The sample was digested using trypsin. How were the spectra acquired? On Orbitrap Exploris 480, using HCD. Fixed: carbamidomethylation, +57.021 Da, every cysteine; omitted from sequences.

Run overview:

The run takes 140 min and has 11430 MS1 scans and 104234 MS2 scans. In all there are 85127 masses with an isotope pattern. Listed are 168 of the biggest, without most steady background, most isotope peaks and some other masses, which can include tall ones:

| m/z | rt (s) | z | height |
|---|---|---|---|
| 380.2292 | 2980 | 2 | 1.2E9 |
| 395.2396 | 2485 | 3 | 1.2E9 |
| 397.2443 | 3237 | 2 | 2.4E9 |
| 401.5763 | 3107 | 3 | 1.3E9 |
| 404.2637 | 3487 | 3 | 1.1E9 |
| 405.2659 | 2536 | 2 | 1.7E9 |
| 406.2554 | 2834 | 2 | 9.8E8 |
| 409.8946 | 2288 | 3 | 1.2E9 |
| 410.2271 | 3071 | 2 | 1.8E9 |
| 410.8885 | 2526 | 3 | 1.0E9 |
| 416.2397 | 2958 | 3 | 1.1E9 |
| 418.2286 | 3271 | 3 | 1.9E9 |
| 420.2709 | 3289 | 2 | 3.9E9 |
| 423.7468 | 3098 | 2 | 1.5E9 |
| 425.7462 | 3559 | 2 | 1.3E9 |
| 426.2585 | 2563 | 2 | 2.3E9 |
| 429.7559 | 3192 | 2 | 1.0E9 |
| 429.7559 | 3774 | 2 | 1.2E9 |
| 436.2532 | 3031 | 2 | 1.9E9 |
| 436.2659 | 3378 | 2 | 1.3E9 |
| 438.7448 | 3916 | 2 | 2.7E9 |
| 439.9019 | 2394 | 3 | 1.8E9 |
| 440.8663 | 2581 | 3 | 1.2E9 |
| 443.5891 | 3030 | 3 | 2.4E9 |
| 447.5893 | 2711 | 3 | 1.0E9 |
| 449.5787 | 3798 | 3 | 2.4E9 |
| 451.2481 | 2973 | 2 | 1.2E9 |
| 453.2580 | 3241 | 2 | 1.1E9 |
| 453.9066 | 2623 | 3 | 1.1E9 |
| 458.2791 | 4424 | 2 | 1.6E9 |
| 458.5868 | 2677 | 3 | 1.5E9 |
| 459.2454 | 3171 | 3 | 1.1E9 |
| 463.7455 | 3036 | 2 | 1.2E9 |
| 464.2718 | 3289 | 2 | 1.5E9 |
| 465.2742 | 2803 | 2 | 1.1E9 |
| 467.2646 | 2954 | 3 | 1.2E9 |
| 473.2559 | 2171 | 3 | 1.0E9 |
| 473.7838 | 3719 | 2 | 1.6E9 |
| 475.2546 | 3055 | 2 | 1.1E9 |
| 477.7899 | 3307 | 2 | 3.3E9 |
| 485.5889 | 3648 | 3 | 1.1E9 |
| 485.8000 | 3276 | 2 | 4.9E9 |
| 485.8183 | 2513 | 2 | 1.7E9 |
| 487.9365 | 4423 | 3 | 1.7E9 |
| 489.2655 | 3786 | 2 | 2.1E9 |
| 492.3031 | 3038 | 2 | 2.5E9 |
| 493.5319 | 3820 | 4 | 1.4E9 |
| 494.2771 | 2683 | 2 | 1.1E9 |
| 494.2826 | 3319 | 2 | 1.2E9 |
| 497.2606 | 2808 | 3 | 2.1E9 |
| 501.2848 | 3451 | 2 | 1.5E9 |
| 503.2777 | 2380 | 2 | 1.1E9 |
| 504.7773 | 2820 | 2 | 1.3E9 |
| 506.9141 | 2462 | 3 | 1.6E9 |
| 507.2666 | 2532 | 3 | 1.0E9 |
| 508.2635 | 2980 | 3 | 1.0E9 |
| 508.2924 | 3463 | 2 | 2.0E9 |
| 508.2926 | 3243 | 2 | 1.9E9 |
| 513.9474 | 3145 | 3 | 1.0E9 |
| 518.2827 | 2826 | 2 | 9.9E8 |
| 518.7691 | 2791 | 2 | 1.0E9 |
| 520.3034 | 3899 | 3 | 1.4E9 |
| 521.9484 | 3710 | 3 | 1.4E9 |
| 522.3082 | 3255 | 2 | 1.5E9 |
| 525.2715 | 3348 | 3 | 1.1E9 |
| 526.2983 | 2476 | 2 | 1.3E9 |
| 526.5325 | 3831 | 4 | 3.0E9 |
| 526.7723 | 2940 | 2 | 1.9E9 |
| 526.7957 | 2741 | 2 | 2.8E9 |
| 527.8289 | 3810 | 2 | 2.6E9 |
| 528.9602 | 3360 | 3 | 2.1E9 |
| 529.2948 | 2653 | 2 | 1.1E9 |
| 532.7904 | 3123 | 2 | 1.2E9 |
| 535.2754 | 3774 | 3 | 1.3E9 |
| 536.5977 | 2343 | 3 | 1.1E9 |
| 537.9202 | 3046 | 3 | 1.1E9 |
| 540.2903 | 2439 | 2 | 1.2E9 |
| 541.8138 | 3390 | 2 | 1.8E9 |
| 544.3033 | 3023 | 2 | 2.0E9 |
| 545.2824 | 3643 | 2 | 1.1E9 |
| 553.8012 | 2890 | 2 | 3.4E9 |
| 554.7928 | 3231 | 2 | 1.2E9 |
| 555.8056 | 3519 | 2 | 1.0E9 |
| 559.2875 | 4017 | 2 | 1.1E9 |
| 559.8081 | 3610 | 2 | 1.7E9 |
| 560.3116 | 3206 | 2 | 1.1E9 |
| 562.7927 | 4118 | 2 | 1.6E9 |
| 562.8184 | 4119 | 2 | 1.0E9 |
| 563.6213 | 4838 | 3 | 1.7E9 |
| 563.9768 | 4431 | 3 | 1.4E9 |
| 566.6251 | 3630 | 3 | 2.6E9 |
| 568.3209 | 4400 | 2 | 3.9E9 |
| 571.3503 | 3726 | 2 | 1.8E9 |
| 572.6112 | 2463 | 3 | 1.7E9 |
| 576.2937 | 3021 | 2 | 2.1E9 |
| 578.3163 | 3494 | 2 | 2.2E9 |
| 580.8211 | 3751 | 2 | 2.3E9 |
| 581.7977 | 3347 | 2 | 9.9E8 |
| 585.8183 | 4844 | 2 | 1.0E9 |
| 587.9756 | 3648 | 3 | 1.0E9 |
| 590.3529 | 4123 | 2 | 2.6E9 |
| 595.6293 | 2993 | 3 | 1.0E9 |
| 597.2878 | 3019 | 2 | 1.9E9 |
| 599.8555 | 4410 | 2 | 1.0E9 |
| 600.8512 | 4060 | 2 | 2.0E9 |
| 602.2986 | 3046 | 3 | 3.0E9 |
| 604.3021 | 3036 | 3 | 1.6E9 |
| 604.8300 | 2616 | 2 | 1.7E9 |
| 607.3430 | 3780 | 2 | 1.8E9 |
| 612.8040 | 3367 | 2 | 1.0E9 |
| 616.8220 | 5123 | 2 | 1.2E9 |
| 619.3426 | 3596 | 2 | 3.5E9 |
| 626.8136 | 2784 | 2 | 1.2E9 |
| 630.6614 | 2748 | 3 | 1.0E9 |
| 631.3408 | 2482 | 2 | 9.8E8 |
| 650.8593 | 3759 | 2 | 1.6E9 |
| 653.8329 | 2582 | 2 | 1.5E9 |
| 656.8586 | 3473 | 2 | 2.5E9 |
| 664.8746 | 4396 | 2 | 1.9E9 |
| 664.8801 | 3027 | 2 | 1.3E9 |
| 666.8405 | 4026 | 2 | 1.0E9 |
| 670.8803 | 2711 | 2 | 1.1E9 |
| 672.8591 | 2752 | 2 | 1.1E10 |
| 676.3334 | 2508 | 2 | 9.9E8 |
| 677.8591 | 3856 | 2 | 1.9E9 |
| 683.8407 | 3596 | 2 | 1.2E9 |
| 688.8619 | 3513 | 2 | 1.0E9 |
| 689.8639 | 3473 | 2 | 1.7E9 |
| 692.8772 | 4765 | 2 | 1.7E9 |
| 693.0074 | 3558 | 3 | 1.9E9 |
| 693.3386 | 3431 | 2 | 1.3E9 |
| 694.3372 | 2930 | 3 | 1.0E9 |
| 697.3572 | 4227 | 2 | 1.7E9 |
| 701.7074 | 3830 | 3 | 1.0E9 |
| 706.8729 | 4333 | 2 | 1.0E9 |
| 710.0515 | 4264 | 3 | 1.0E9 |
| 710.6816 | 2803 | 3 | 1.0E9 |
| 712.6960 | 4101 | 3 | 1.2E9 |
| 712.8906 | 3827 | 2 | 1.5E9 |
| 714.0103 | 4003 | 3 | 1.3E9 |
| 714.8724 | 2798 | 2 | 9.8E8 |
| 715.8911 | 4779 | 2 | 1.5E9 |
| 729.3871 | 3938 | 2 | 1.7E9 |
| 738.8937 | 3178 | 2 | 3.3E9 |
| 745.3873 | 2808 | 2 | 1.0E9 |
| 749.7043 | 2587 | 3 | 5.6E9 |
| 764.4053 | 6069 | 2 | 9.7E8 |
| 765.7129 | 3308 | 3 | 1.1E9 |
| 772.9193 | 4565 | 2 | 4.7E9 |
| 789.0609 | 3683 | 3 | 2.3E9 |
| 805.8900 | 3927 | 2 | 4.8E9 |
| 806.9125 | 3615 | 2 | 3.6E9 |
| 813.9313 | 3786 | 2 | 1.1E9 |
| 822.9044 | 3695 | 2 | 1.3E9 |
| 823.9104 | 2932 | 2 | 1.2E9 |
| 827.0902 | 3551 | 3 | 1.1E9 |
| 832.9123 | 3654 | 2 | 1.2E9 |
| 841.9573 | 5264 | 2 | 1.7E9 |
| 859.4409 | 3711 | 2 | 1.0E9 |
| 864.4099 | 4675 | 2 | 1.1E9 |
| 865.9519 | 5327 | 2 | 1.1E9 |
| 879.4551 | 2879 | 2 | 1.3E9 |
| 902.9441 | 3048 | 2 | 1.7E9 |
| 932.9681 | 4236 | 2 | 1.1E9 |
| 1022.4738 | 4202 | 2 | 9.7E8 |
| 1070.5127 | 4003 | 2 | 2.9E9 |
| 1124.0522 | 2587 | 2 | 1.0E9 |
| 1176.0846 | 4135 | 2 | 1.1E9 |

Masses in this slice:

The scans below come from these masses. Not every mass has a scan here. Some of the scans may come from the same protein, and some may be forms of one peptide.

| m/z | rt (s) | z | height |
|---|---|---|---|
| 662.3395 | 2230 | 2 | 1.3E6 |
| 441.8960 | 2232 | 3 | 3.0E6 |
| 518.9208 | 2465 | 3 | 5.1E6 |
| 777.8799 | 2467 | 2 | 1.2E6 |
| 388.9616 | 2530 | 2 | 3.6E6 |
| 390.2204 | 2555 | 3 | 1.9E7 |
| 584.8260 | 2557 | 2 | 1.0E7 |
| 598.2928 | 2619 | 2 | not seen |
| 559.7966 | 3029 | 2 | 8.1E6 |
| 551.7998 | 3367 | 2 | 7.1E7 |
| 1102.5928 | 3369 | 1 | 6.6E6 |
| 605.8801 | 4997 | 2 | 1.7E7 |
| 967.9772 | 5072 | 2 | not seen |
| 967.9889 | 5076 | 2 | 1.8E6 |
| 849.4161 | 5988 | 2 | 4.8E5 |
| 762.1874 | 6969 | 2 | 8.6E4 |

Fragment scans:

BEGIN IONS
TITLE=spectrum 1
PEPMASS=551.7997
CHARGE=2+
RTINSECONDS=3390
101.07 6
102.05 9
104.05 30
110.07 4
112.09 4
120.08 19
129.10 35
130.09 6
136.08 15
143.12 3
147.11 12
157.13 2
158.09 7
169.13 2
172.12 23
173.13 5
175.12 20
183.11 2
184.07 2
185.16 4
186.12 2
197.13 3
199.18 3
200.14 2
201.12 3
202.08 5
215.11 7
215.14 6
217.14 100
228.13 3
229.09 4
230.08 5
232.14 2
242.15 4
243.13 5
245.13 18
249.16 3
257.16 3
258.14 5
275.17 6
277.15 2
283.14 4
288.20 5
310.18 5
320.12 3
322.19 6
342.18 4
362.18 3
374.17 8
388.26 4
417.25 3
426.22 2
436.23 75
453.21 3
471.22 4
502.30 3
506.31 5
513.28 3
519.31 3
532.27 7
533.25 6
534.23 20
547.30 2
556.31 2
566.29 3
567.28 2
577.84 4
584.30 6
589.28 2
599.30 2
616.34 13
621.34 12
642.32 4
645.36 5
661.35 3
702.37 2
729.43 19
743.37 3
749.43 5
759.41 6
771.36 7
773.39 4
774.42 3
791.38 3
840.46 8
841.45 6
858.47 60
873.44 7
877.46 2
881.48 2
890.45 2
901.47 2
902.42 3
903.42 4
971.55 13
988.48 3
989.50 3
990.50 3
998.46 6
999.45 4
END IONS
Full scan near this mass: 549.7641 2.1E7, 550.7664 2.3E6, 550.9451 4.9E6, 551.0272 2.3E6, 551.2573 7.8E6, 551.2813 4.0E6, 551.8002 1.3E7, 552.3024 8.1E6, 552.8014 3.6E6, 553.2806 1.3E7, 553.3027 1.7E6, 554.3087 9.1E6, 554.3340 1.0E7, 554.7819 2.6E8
What it could be:
1) MIEINNLQK (prob. 99%)
Fragment ions: 101.07: imm(Q) | 102.05: imm(E) | 104.05: imm(M) | 129.10: y1-H2O | 130.09: y1-NH3 | 147.11: y1 | 217.14: a2 | 245.13: b2 | 257.16: y2-H2O | 258.14: y2-NH3 | 275.17: y2 | 342.18: internal INN | 374.17: b3 | 388.26: y3 | 471.22: internal EINN | 502.30: y4 | 616.34: y5 | 729.43: y6 | 840.46: y7-H2O | 841.45: y7-NH3 | 858.47: y7 | 971.55: y8
Probable second peptide in the scan: RINEEEMKDAFLR/3 at m/z 550.95, with 175.12: y1 | 288.20: y2 | 513.28: b4 | 621.34: y5 | 642.32: b5 | 749.43: y6 | 771.36: b6

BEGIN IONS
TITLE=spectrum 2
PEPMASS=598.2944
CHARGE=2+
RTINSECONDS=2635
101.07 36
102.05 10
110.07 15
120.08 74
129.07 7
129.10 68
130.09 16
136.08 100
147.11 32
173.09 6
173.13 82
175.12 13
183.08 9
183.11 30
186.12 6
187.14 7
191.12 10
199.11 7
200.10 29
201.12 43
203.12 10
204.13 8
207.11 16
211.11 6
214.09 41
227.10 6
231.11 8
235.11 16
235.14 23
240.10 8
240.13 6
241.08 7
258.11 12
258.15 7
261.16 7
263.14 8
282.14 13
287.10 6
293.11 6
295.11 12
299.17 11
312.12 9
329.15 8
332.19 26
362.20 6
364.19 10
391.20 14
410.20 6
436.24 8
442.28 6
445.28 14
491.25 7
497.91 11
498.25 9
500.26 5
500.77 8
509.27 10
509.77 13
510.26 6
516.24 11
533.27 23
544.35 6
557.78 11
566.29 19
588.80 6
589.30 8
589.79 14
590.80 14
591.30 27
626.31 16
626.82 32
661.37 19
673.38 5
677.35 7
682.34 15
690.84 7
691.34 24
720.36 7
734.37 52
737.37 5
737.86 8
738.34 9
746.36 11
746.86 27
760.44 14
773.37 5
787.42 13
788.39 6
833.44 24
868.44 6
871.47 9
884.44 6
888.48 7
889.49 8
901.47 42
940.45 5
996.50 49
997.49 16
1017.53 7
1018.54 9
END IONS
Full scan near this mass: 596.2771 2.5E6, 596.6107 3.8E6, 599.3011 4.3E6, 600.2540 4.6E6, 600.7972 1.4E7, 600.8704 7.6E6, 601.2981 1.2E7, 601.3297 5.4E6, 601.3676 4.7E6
What it could be:
1) FM[+15.9949]NNEVIGQK (prob. 99%)
Fragment ions: 101.07: imm(Q) | 102.05: imm(E) | 120.08: imm(F) | 129.10: y1-H2O | 130.09: y1-NH3 | 147.11: y1 | 231.11: b2-CH4SO | 258.15: y2-NH3 | 295.11: b2 | 332.19: y3 | 445.28: y4 | 516.24: y9-NH3 2+ | 544.35: y5 | 566.29: p-CH4SO 2+ | 589.79: p-NH3 2+ | 673.38: y6 | 884.44: y8-NH3 | 901.47: y8

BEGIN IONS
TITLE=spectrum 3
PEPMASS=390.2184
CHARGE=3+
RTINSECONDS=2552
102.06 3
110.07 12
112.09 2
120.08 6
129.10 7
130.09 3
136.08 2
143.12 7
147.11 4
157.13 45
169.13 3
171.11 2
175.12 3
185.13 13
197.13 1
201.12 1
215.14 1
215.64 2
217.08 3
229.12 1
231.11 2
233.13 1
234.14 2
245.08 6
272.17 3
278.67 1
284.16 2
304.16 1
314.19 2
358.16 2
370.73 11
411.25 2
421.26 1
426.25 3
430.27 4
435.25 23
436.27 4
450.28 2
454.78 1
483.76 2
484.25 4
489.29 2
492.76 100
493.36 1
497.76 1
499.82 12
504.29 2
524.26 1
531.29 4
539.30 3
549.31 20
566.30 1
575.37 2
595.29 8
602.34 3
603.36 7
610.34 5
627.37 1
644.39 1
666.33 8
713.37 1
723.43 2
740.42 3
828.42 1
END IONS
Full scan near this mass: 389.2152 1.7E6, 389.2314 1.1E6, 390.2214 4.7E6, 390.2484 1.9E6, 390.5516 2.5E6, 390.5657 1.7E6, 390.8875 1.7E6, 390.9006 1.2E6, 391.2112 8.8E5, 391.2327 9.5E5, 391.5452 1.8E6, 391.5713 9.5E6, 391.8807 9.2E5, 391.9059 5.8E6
What it could be:
1) ALDELAQRPR (prob. 99%)
Fragment ions: 102.06: imm(E) | 112.09: imm(R-NH3) | 157.13: a2 | 175.12: y1 | 185.13: b2 | 201.12: internal LD-CO | 217.08: internal DE-CO | 229.12: internal LD | 245.08: internal DE | 272.17: y2 | 278.67: y4 2+ | 314.19: y5 2+ | 358.16: internal LDE | 370.73: y6 2+ | 411.25: y3-NH3 | 426.25: y7-H2O 2+ | 435.25: y7 2+ | 483.76: y8-H2O 2+ | 484.25: y8-NH3 2+ | 492.76: y8 2+ | 539.30: y4-NH3 | 549.31: y9 2+ | 610.34: y5-NH3 | 627.37: y5 | 723.43: y6-NH3
Probable second peptide in the scan: RISFVHPVSK/3 at m/z 390.57, with 147.11: y1 | 234.14: y2 | 430.27: y4 | 504.29: b4 | 603.36: b5 | 740.42: b6

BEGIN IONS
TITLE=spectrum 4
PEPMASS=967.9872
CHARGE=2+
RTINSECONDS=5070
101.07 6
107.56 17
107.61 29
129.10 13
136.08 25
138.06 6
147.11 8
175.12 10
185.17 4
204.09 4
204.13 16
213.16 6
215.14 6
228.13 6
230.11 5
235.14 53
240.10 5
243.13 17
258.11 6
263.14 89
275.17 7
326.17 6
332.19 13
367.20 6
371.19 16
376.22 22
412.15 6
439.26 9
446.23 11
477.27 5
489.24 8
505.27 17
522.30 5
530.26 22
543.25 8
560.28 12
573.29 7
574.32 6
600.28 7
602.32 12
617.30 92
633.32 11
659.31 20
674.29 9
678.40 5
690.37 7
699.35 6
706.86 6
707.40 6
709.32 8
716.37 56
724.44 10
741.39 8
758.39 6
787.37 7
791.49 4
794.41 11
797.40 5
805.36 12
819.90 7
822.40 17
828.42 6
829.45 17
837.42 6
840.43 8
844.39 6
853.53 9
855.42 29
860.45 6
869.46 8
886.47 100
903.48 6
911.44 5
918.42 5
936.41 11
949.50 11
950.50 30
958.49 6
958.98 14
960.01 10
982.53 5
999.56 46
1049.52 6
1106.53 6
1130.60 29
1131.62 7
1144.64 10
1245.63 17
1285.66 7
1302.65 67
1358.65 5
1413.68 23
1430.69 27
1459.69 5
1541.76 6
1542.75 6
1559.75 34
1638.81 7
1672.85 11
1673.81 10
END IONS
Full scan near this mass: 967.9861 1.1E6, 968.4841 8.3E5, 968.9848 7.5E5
What it could be:
1) YVIEQGDMLGLVGNNGAGK (prob. 99%)
Fragment ions: 101.07: imm(Q) | 129.10: y1-H2O | 136.08: imm(Y) | 147.11: y1 | 185.17: internal VI-CO | 204.13: y2 | 213.16: internal VI | 215.14: internal IE-CO | 230.11: internal EQ-CO | 235.14: a2 | 240.10: internal EQ-H2O | 243.13: internal IE | 258.11: internal EQ | 263.14: b2 | 275.17: y3 | 332.19: y4 | 371.19: internal IEQ | 376.22: b3 | 446.23: y5 | 477.27: a4 | 505.27: b4 | 543.25: y6-NH3 | 560.28: y6 | 600.28: y7-NH3 | 617.30: y7 | 633.32: b5 | 699.35: y8-NH3 | 706.86: y15-H2O 2+ | 716.37: y8 | 787.37: b7-H2O | 805.36: b7 | 828.42: y17-NH3 2+ | 829.45: y9 | 869.46: y10-NH3 | 886.47: y10 | 918.42: b8-H2O | 936.41: b8 | 958.98: p-H2O 2+ | 982.53: y11-NH3 | 999.56: y11 | 1049.52: b9 | 1106.53: b10 | 1130.60: y12 | 1245.63: y13 | 1302.65: y14 | 1358.65: b13-NH3 | 1413.68: y15-NH3 | 1430.69: y15 | 1541.76: y16-H2O | 1542.75: y16-H2O M+1 | 1559.75: y16 | 1672.85: y17

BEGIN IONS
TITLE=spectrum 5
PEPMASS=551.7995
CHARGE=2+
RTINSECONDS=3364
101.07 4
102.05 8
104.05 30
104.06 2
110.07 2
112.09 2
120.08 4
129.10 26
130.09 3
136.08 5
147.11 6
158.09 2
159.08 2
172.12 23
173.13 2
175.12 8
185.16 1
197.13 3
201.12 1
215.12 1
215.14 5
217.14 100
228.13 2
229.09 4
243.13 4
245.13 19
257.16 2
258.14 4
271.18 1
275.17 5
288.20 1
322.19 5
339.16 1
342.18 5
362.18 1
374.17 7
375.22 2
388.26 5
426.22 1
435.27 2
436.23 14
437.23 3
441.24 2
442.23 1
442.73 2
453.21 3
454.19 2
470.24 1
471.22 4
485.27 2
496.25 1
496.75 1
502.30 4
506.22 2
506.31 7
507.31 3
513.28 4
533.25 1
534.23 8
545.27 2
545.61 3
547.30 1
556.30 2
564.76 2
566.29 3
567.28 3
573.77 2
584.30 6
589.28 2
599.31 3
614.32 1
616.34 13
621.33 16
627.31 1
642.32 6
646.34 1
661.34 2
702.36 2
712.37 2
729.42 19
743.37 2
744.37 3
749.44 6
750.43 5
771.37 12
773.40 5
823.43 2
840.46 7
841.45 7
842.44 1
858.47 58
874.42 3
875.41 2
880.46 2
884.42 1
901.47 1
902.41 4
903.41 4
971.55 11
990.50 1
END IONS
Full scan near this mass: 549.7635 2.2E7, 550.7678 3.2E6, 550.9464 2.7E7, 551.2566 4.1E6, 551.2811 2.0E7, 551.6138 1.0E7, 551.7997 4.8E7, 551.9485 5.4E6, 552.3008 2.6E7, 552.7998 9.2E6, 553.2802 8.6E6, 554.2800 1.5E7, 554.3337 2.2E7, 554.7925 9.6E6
Same precursor as scan 1 and at about the same time. The peaks in common include that scan's y1, y2, y3, y4, y5, y6, y7 and y8.
What it could be:
1) MIEINNLQK (prob. 99%)
Fragment ions: 101.07: imm(Q) | 102.05: imm(E) | 104.05: imm(M) | 129.10: y1-H2O | 130.09: y1-NH3 | 147.11: y1 | 215.14: internal IE-CO | 217.14: a2 | 228.13: internal IN | 229.09: internal NN | 243.13: internal IE | 245.13: b2 | 257.16: y2-H2O | 258.14: y2-NH3 | 275.17: y2 | 342.18: internal INN | 374.17: b3 | 388.26: y3 | 470.24: internal NNLQ | 471.22: internal EINN | 485.27: y4-NH3 | 502.30: y4 | 616.34: y5 | 729.42: y6 | 840.46: y7-H2O | 858.47: y7 | 971.55: y8
Probable second peptide in the scan: RINEEEMKDAFLR/3 at m/z 550.95, with 175.12: y1 | 288.20: y2 | 435.27: y3 | 513.28: b4 | 621.33: y5 | 642.32: b5 | 771.37: b6 | 902.41: b7

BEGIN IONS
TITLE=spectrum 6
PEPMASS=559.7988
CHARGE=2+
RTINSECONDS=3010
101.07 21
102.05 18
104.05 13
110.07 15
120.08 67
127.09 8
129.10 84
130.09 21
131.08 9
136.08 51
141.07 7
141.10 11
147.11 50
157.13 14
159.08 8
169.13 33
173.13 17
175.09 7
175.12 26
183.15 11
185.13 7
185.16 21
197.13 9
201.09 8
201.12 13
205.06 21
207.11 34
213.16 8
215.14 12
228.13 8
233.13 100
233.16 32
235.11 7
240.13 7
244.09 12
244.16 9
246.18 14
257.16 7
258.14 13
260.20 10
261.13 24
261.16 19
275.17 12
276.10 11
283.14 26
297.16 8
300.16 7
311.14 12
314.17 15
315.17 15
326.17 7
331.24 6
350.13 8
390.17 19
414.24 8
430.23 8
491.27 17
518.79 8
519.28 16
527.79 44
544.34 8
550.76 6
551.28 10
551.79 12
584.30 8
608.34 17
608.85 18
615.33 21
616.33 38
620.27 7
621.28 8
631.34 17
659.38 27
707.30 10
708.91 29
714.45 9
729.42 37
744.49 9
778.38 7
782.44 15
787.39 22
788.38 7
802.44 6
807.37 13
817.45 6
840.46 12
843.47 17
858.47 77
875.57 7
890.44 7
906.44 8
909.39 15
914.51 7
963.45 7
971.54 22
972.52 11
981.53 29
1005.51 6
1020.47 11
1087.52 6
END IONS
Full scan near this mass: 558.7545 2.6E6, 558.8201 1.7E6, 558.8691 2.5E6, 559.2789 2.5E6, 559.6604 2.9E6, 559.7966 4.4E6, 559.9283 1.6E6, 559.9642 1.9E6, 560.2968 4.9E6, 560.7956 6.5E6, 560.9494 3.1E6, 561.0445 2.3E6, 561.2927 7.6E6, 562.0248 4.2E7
Compared with scan 1, this peptide measures about 16.00 Da heavier. The peaks in common include that scan's y1, y2, y6 and y7. Moved by the same mass: scan 1's b2 to 261.13, b3 to 390.17.
What it could be:
1) M[+15.9949]IEINNLQK (prob. 99%)
Fragment ions: 101.07: imm(Q) | 102.05: imm(E) | 104.05: imm(M) | 129.10: y1-H2O | 130.09: y1-NH3 | 147.11: y1 | 197.13: b2-CH4SO | 233.13: a2 | 257.16: y2-H2O | 258.14: y2-NH3 | 261.13: b2 | 275.17: y2 | 326.17: b3-CH4SO | 390.17: b3 | 551.28: p-NH3 2+ | 729.42: y6 | 840.46: y7-H2O | 858.47: y7

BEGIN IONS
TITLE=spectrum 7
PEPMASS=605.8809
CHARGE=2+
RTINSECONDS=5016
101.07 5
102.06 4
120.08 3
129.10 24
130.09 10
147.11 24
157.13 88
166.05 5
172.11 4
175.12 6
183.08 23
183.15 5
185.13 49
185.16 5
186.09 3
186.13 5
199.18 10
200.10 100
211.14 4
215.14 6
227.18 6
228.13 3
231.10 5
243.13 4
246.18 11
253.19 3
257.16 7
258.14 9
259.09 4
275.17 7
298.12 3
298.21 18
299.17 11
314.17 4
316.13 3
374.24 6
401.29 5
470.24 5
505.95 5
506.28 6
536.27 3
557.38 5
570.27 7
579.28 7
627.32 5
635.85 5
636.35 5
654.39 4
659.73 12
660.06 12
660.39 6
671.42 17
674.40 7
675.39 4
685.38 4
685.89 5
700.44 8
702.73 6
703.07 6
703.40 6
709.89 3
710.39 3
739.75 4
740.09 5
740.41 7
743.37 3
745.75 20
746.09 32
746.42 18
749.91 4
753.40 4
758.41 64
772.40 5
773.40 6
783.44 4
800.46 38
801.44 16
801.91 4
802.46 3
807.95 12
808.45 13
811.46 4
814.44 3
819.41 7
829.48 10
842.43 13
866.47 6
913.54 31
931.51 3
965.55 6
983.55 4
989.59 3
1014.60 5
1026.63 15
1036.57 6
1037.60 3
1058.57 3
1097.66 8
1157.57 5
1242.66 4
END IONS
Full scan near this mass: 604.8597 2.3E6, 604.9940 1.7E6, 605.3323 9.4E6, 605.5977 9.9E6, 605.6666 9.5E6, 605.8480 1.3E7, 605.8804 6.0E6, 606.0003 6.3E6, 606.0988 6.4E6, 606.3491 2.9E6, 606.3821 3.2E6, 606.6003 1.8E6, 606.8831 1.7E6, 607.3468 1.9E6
What it could be:
1) IALLENGVIIR (prob. 99%)
Fragment ions: 102.06: imm(E) | 157.13: a2 | 175.12: y1 | 185.13: b2 | 298.21: b3 | 401.29: y3 | 557.38: y5 | 671.42: y6 | 800.46: y7 | 913.54: y8 | 1026.63: y9 | 1097.66: y10
Probable second peptide in the scan: AIEEPLRQIVANAGKEGAVVVQK/4 at m/z 605.60, with 147.11: y1 | 275.17: y2 | 314.17: b3 | 374.24: y3 | 700.44: y7 | 829.48: y8 | 1014.60: y10

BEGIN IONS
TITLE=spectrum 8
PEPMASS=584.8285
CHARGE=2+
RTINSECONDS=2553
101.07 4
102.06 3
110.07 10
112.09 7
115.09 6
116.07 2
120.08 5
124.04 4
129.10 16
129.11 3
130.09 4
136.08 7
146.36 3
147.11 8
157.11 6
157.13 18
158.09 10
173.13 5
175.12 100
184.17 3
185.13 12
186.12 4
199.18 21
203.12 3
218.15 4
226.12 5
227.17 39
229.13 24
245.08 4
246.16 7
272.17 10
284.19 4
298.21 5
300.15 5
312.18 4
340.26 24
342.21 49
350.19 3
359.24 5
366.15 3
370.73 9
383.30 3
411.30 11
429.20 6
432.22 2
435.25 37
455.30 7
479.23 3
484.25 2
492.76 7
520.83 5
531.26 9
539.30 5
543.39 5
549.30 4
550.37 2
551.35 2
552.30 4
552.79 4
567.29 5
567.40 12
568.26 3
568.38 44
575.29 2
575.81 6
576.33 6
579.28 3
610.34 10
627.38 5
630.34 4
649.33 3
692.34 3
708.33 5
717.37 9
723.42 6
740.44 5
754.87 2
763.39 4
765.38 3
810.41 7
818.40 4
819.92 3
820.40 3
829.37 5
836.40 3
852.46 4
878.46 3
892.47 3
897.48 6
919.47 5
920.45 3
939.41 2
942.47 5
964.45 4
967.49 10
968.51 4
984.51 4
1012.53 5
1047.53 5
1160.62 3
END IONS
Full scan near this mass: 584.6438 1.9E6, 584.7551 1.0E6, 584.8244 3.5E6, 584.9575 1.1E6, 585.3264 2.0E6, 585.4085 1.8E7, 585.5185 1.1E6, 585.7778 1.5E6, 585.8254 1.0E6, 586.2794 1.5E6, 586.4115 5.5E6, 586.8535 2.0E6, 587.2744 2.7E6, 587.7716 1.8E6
The same neutral mass as scan 3, at another charge and at about the same time. Shared peaks include scan 3's b2, y1, y2, y5, y6 2+, y7 2+, y8 2+ and y9 2+.
What it could be:
1) ALDELAQRPR (prob. 90%)
Fragment ions: 101.07: imm(Q) | 102.06: imm(E) | 112.09: imm(R-NH3) | 129.11: imm(R) | 157.11: y1-H2O | 157.13: a2 | 158.09: y1-NH3 | 175.12: y1 | 185.13: b2 | 272.17: y2 | 300.15: b3 | 370.73: y6 2+ | 429.20: b4 | 435.25: y7 2+ | 484.25: y8-NH3 2+ | 492.76: y8 2+ | 539.30: y4-NH3 | 549.30: y9 2+ | 575.81: p-H2O 2+ | 610.34: y5-NH3 | 627.38: y5 | 723.42: y6-NH3 | 852.46: y7-NH3 | 897.48: b8 | 967.49: y8-NH3 | 984.51: y8

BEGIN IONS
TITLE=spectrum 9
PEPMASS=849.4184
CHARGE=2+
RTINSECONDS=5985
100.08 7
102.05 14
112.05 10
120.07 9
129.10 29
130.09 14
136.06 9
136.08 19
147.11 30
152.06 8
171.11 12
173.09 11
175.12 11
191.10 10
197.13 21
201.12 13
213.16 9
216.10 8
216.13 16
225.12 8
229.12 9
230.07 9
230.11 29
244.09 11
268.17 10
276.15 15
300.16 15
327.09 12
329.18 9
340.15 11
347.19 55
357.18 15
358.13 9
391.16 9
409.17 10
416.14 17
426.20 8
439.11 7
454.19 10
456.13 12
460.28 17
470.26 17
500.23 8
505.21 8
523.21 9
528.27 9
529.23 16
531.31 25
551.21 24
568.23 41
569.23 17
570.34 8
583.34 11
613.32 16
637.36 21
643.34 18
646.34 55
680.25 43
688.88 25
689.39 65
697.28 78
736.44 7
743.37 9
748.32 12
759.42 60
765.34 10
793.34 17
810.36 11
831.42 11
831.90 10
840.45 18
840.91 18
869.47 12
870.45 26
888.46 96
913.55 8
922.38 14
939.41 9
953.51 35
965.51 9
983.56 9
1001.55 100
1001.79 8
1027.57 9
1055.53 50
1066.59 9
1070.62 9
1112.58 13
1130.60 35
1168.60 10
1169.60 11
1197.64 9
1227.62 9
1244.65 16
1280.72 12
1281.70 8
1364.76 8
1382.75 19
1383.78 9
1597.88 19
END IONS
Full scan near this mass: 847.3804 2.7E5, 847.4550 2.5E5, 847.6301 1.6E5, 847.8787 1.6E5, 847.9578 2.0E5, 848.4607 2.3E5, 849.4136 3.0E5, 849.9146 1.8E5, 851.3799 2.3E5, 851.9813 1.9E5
What it could be:
1) [-17.0265]-QIDNNELEIDALAEK (prob. 99%)
Fragment ions: 102.05: imm(E) | 129.10: y1-H2O | 130.09: y1-NH3 | 147.11: y1 | 197.13: a2 | 201.12: internal ID-CO | 225.12: b2 | 229.12: internal ID | 230.07: internal DN | 244.09: internal NE | 276.15: y2 | 300.16: internal IDA | 329.18: y3-H2O | 340.15: b3 | 347.19: y3 | 357.18: internal NEL | 358.13: internal NNE | 454.19: b4 | 460.28: y4 | 531.31: y5 | 551.21: b5-NH3 | 568.23: b5 | 646.34: y6 | 680.25: b6-NH3 | 697.28: b6 | 759.42: y7 | 793.34: b7-NH3 | 810.36: b7 | 840.91: p-NH3 2+ | 870.45: y8-H2O | 888.46: y8 | 922.38: b8-NH3 | 939.41: b8 | 1001.55: y9 | 1112.58: y10-H2O | 1130.60: y10 | 1227.62: y11-NH3 | 1244.65: y11

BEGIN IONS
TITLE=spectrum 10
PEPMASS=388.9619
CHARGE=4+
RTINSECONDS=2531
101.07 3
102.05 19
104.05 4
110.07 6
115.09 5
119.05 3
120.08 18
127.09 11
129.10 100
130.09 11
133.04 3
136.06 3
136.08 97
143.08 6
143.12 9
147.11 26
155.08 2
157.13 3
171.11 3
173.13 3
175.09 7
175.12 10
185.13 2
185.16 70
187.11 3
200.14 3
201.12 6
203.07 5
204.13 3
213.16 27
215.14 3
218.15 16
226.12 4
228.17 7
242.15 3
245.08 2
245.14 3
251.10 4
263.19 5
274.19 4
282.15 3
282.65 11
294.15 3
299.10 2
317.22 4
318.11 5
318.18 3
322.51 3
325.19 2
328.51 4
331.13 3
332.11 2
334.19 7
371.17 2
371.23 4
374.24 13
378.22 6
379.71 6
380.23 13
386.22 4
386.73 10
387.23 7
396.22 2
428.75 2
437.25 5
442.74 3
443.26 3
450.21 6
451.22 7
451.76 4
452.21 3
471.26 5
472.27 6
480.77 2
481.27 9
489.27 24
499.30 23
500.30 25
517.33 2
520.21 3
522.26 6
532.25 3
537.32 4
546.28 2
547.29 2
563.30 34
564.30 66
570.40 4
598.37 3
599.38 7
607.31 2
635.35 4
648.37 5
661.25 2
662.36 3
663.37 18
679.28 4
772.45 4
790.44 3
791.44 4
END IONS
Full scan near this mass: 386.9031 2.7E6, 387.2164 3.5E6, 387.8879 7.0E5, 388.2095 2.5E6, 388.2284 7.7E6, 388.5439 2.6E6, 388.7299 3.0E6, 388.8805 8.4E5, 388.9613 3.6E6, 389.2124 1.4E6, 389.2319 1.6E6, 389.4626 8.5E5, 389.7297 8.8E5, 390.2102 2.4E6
What it could be: no confident match

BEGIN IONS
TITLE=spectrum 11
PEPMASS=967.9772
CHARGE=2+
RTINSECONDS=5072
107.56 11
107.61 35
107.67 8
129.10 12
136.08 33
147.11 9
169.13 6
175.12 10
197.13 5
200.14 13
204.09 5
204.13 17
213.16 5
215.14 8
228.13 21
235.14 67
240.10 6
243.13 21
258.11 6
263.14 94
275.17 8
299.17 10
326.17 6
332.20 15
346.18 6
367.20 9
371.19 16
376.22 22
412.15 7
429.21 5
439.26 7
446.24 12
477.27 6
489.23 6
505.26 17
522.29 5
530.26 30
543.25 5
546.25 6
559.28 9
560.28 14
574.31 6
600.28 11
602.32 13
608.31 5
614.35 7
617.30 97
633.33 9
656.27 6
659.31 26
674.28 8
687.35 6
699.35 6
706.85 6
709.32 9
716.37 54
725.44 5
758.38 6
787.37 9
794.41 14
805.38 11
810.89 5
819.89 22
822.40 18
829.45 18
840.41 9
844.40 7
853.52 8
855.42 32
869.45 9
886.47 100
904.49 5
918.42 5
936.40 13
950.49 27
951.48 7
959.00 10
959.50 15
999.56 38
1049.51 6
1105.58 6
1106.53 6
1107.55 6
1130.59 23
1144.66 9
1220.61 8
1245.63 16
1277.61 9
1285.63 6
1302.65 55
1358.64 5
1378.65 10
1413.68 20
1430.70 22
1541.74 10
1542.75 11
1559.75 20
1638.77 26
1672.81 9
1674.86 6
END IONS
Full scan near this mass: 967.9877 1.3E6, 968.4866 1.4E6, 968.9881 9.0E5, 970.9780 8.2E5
Same precursor as scan 4 and at about the same time. Recurring here: scan 4's y9, y10, y11, y12, y13, y14, y15 and y16.
What it could be:
1) YVIEQGDMLGLVGNNGAGK (prob. 90%)
Fragment ions: 129.10: y1-H2O | 136.08: imm(Y) | 147.11: y1 | 204.13: y2 | 213.16: internal VI | 215.14: internal IE-CO | 235.14: a2 | 240.10: internal EQ-H2O | 243.13: internal IE | 258.11: internal EQ | 263.14: b2 | 275.17: y3 | 332.20: y4 | 371.19: internal IEQ | 376.22: b3 | 429.21: y5-NH3 | 446.24: y5 | 477.27: a4 | 505.26: b4 | 543.25: y6-NH3 | 560.28: y6 | 600.28: y7-NH3 | 617.30: y7 | 633.33: b5 | 699.35: y8-NH3 | 706.85: y15-H2O 2+ | 716.37: y8 | 787.37: b7-H2O | 805.38: b7 | 829.45: y9 | 869.45: y10-NH3 | 886.47: y10 | 936.40: b8 | 999.56: y11 | 1049.51: b9 | 1130.59: y12 | 1245.63: y13 | 1302.65: y14 | 1413.68: y15-NH3 | 1430.70: y15 | 1541.74: y16-H2O | 1542.75: y16-H2O M+1 | 1559.75: y16

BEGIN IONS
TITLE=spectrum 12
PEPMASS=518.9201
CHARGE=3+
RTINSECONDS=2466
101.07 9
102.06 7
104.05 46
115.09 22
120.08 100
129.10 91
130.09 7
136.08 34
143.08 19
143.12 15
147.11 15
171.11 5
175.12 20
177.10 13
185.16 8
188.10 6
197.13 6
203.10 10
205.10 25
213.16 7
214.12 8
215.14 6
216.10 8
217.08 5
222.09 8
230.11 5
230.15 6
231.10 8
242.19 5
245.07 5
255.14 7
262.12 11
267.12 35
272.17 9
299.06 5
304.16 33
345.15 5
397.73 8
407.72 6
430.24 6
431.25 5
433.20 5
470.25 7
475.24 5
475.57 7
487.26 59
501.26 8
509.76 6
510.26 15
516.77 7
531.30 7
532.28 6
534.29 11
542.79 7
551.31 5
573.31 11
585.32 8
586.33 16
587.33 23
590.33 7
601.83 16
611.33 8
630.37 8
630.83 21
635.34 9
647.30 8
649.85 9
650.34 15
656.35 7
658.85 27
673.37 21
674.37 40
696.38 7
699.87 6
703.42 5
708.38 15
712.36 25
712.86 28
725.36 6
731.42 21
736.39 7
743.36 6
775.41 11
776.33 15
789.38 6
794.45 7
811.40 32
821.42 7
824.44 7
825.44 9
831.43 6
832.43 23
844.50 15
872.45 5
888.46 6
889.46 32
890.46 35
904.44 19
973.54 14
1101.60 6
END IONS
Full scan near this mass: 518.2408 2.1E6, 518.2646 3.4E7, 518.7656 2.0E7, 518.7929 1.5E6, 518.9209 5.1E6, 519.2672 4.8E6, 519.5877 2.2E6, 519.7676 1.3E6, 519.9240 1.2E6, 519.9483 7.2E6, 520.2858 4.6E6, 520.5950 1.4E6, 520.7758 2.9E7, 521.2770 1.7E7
What it could be:
1) MYDLKKEEVDER (prob. 99%)
Fragment ions: 102.06: imm(E) | 104.05: imm(M) | 136.08: imm(Y) | 175.12: y1 | 267.12: a2 | 304.16: y2 | 475.24: y11 3+ | 516.77: y8 2+ | 573.31: y9 2+ | 630.83: y10 2+ | 647.30: y5 | 712.36: y11 2+ | 712.86: y11 2+ M+1 | 904.44: y7
Probable second peptide in the scan: FGGTSVGSAPR/2 at m/z 518.26, with 205.10: b2 | 262.12: b3 | 272.17: y2 | 430.24: y4 | 487.26: y5 | 586.33: y6 | 673.37: y7 | 831.43: y9 | 888.46: y10

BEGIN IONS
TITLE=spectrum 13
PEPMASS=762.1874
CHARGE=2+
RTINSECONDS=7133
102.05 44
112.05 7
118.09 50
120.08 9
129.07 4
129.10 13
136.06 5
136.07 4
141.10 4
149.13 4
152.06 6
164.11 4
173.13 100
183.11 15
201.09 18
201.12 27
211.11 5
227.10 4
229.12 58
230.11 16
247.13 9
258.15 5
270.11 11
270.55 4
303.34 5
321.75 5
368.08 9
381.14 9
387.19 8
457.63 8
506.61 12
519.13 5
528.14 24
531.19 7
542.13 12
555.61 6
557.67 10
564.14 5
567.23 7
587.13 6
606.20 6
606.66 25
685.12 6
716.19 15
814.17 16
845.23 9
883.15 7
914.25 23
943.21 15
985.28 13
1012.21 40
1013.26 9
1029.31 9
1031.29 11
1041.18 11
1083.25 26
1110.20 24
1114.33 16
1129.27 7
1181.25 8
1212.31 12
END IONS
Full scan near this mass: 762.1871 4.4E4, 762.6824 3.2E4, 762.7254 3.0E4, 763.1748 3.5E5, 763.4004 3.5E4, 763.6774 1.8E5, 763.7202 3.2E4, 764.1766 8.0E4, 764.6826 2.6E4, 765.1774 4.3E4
What it could be: no reliable match

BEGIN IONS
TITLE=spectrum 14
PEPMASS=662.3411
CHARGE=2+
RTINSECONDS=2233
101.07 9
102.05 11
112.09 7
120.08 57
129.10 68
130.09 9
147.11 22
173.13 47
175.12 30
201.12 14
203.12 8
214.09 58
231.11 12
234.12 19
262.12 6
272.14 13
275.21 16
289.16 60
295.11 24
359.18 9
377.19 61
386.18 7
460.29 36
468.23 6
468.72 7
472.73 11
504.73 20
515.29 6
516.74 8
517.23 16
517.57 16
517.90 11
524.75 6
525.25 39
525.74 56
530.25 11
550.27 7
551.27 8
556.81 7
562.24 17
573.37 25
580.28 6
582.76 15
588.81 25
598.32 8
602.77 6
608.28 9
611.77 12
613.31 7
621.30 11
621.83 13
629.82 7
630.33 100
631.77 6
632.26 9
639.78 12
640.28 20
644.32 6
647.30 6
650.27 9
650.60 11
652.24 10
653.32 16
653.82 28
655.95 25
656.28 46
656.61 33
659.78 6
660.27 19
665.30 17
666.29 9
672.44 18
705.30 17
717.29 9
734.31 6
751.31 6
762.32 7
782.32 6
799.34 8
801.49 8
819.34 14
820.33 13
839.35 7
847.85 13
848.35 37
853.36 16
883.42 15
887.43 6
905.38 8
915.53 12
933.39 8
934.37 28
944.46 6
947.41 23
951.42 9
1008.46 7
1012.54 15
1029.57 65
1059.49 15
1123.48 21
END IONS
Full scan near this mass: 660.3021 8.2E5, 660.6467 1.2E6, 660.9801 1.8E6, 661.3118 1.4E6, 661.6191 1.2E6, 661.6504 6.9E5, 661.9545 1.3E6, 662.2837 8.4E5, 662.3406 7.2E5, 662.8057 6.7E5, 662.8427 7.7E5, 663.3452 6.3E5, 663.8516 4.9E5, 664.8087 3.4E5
Against scan 2, the neutral mass is about 128.09 Da heavier. Shared peaks include scan 2's b2 and y1. Moved by the same mass: that scan's y3 to 460.29 (y4 here), y4 to 573.37 (y5 here), y5 to 672.44 (y6 here), y6 to 801.49 (y7 here), y8 to 1029.57 (y9 here).
What it could be:
1) FM[+15.9949]NNEVIGQKK (prob. 99%)
Fragment ions: 101.07: imm(Q) | 102.05: imm(E) | 120.08: imm(F) | 129.10: y1-H2O | 130.09: y1-NH3 | 147.11: y1 | 231.11: b2-CH4SO | 275.21: y2 | 295.11: b2 | 460.29: y4 | 515.29: y9 2+ | 556.81: y10-CH4SO 2+ | 573.37: y5 | 580.28: b10-H2O 2+ | 588.81: y10 2+ | 652.24: b5 | 653.82: p-NH3 2+ | 672.44: y6 | 751.31: b6 | 801.49: y7 | 915.53: y8 | 1012.54: y9-NH3 | 1029.57: y9

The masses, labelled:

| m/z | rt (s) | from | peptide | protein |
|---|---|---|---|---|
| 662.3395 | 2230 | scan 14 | FM[+15.9949]NNEVIGQKK | ABC transporter ATP-binding protein (A0AAQ0LM50) |
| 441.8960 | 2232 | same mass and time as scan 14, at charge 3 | FM[+15.9949]NNEVIGQKK | ABC transporter ATP-binding protein (A0AAQ0LM50) |
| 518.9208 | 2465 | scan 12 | MYDLKKEEVDER | ABC transporter ATP-binding protein (A0AAQ0LM50) |
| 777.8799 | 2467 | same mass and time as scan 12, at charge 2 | MYDLKKEEVDER | ABC transporter ATP-binding protein (A0AAQ0LM50) |
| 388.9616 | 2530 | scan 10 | unassigned | - |
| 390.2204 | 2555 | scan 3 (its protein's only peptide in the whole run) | ALDELAQRPR | Periplasmic protein (A0A6N2REN0) (rests on one peptide) |
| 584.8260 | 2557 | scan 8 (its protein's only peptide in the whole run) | ALDELAQRPR | Periplasmic protein (A0A6N2REN0) (rests on one peptide) |
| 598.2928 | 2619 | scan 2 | FM[+15.9949]NNEVIGQK | ABC transporter ATP-binding protein (A0AAQ0LM50) |
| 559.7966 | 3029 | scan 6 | M[+15.9949]IEINNLQK | ABC transporter ATP-binding protein (A0AAQ0LM50) |
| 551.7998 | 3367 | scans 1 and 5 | MIEINNLQK | ABC transporter ATP-binding protein (A0AAQ0LM50) |
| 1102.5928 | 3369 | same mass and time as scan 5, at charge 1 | MIEINNLQK | ABC transporter ATP-binding protein (A0AAQ0LM50) |
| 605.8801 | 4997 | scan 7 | IALLENGVIIR | ABC transporter ATP-binding protein (A0AAQ0LM50) |
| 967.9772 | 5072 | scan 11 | YVIEQGDMLGLVGNNGAGK | ABC transporter ATP-binding protein (A0AAQ0LM50) |
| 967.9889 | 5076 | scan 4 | YVIEQGDMLGLVGNNGAGK | ABC transporter ATP-binding protein (A0AAQ0LM50) |
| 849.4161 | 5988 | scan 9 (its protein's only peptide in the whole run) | [-17.0265]-QIDNNELEIDALAEK | Exodeoxyribonuclease VII small subunit (A0A6N2XG60) (rests on one peptide) |
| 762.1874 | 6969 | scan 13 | unassigned | - |

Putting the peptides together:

- Scans 1, 2, 4, 5, 6, 7, 11, 12 and 14: 6 peptides of ABC transporter ATP-binding protein (DWX27_12685, A0AAQ0LM50, Bacteroides intestinalis). These scans cover residues 1-9, 22-40, 100-111, 118-128 and 203-213 of its 281 residues.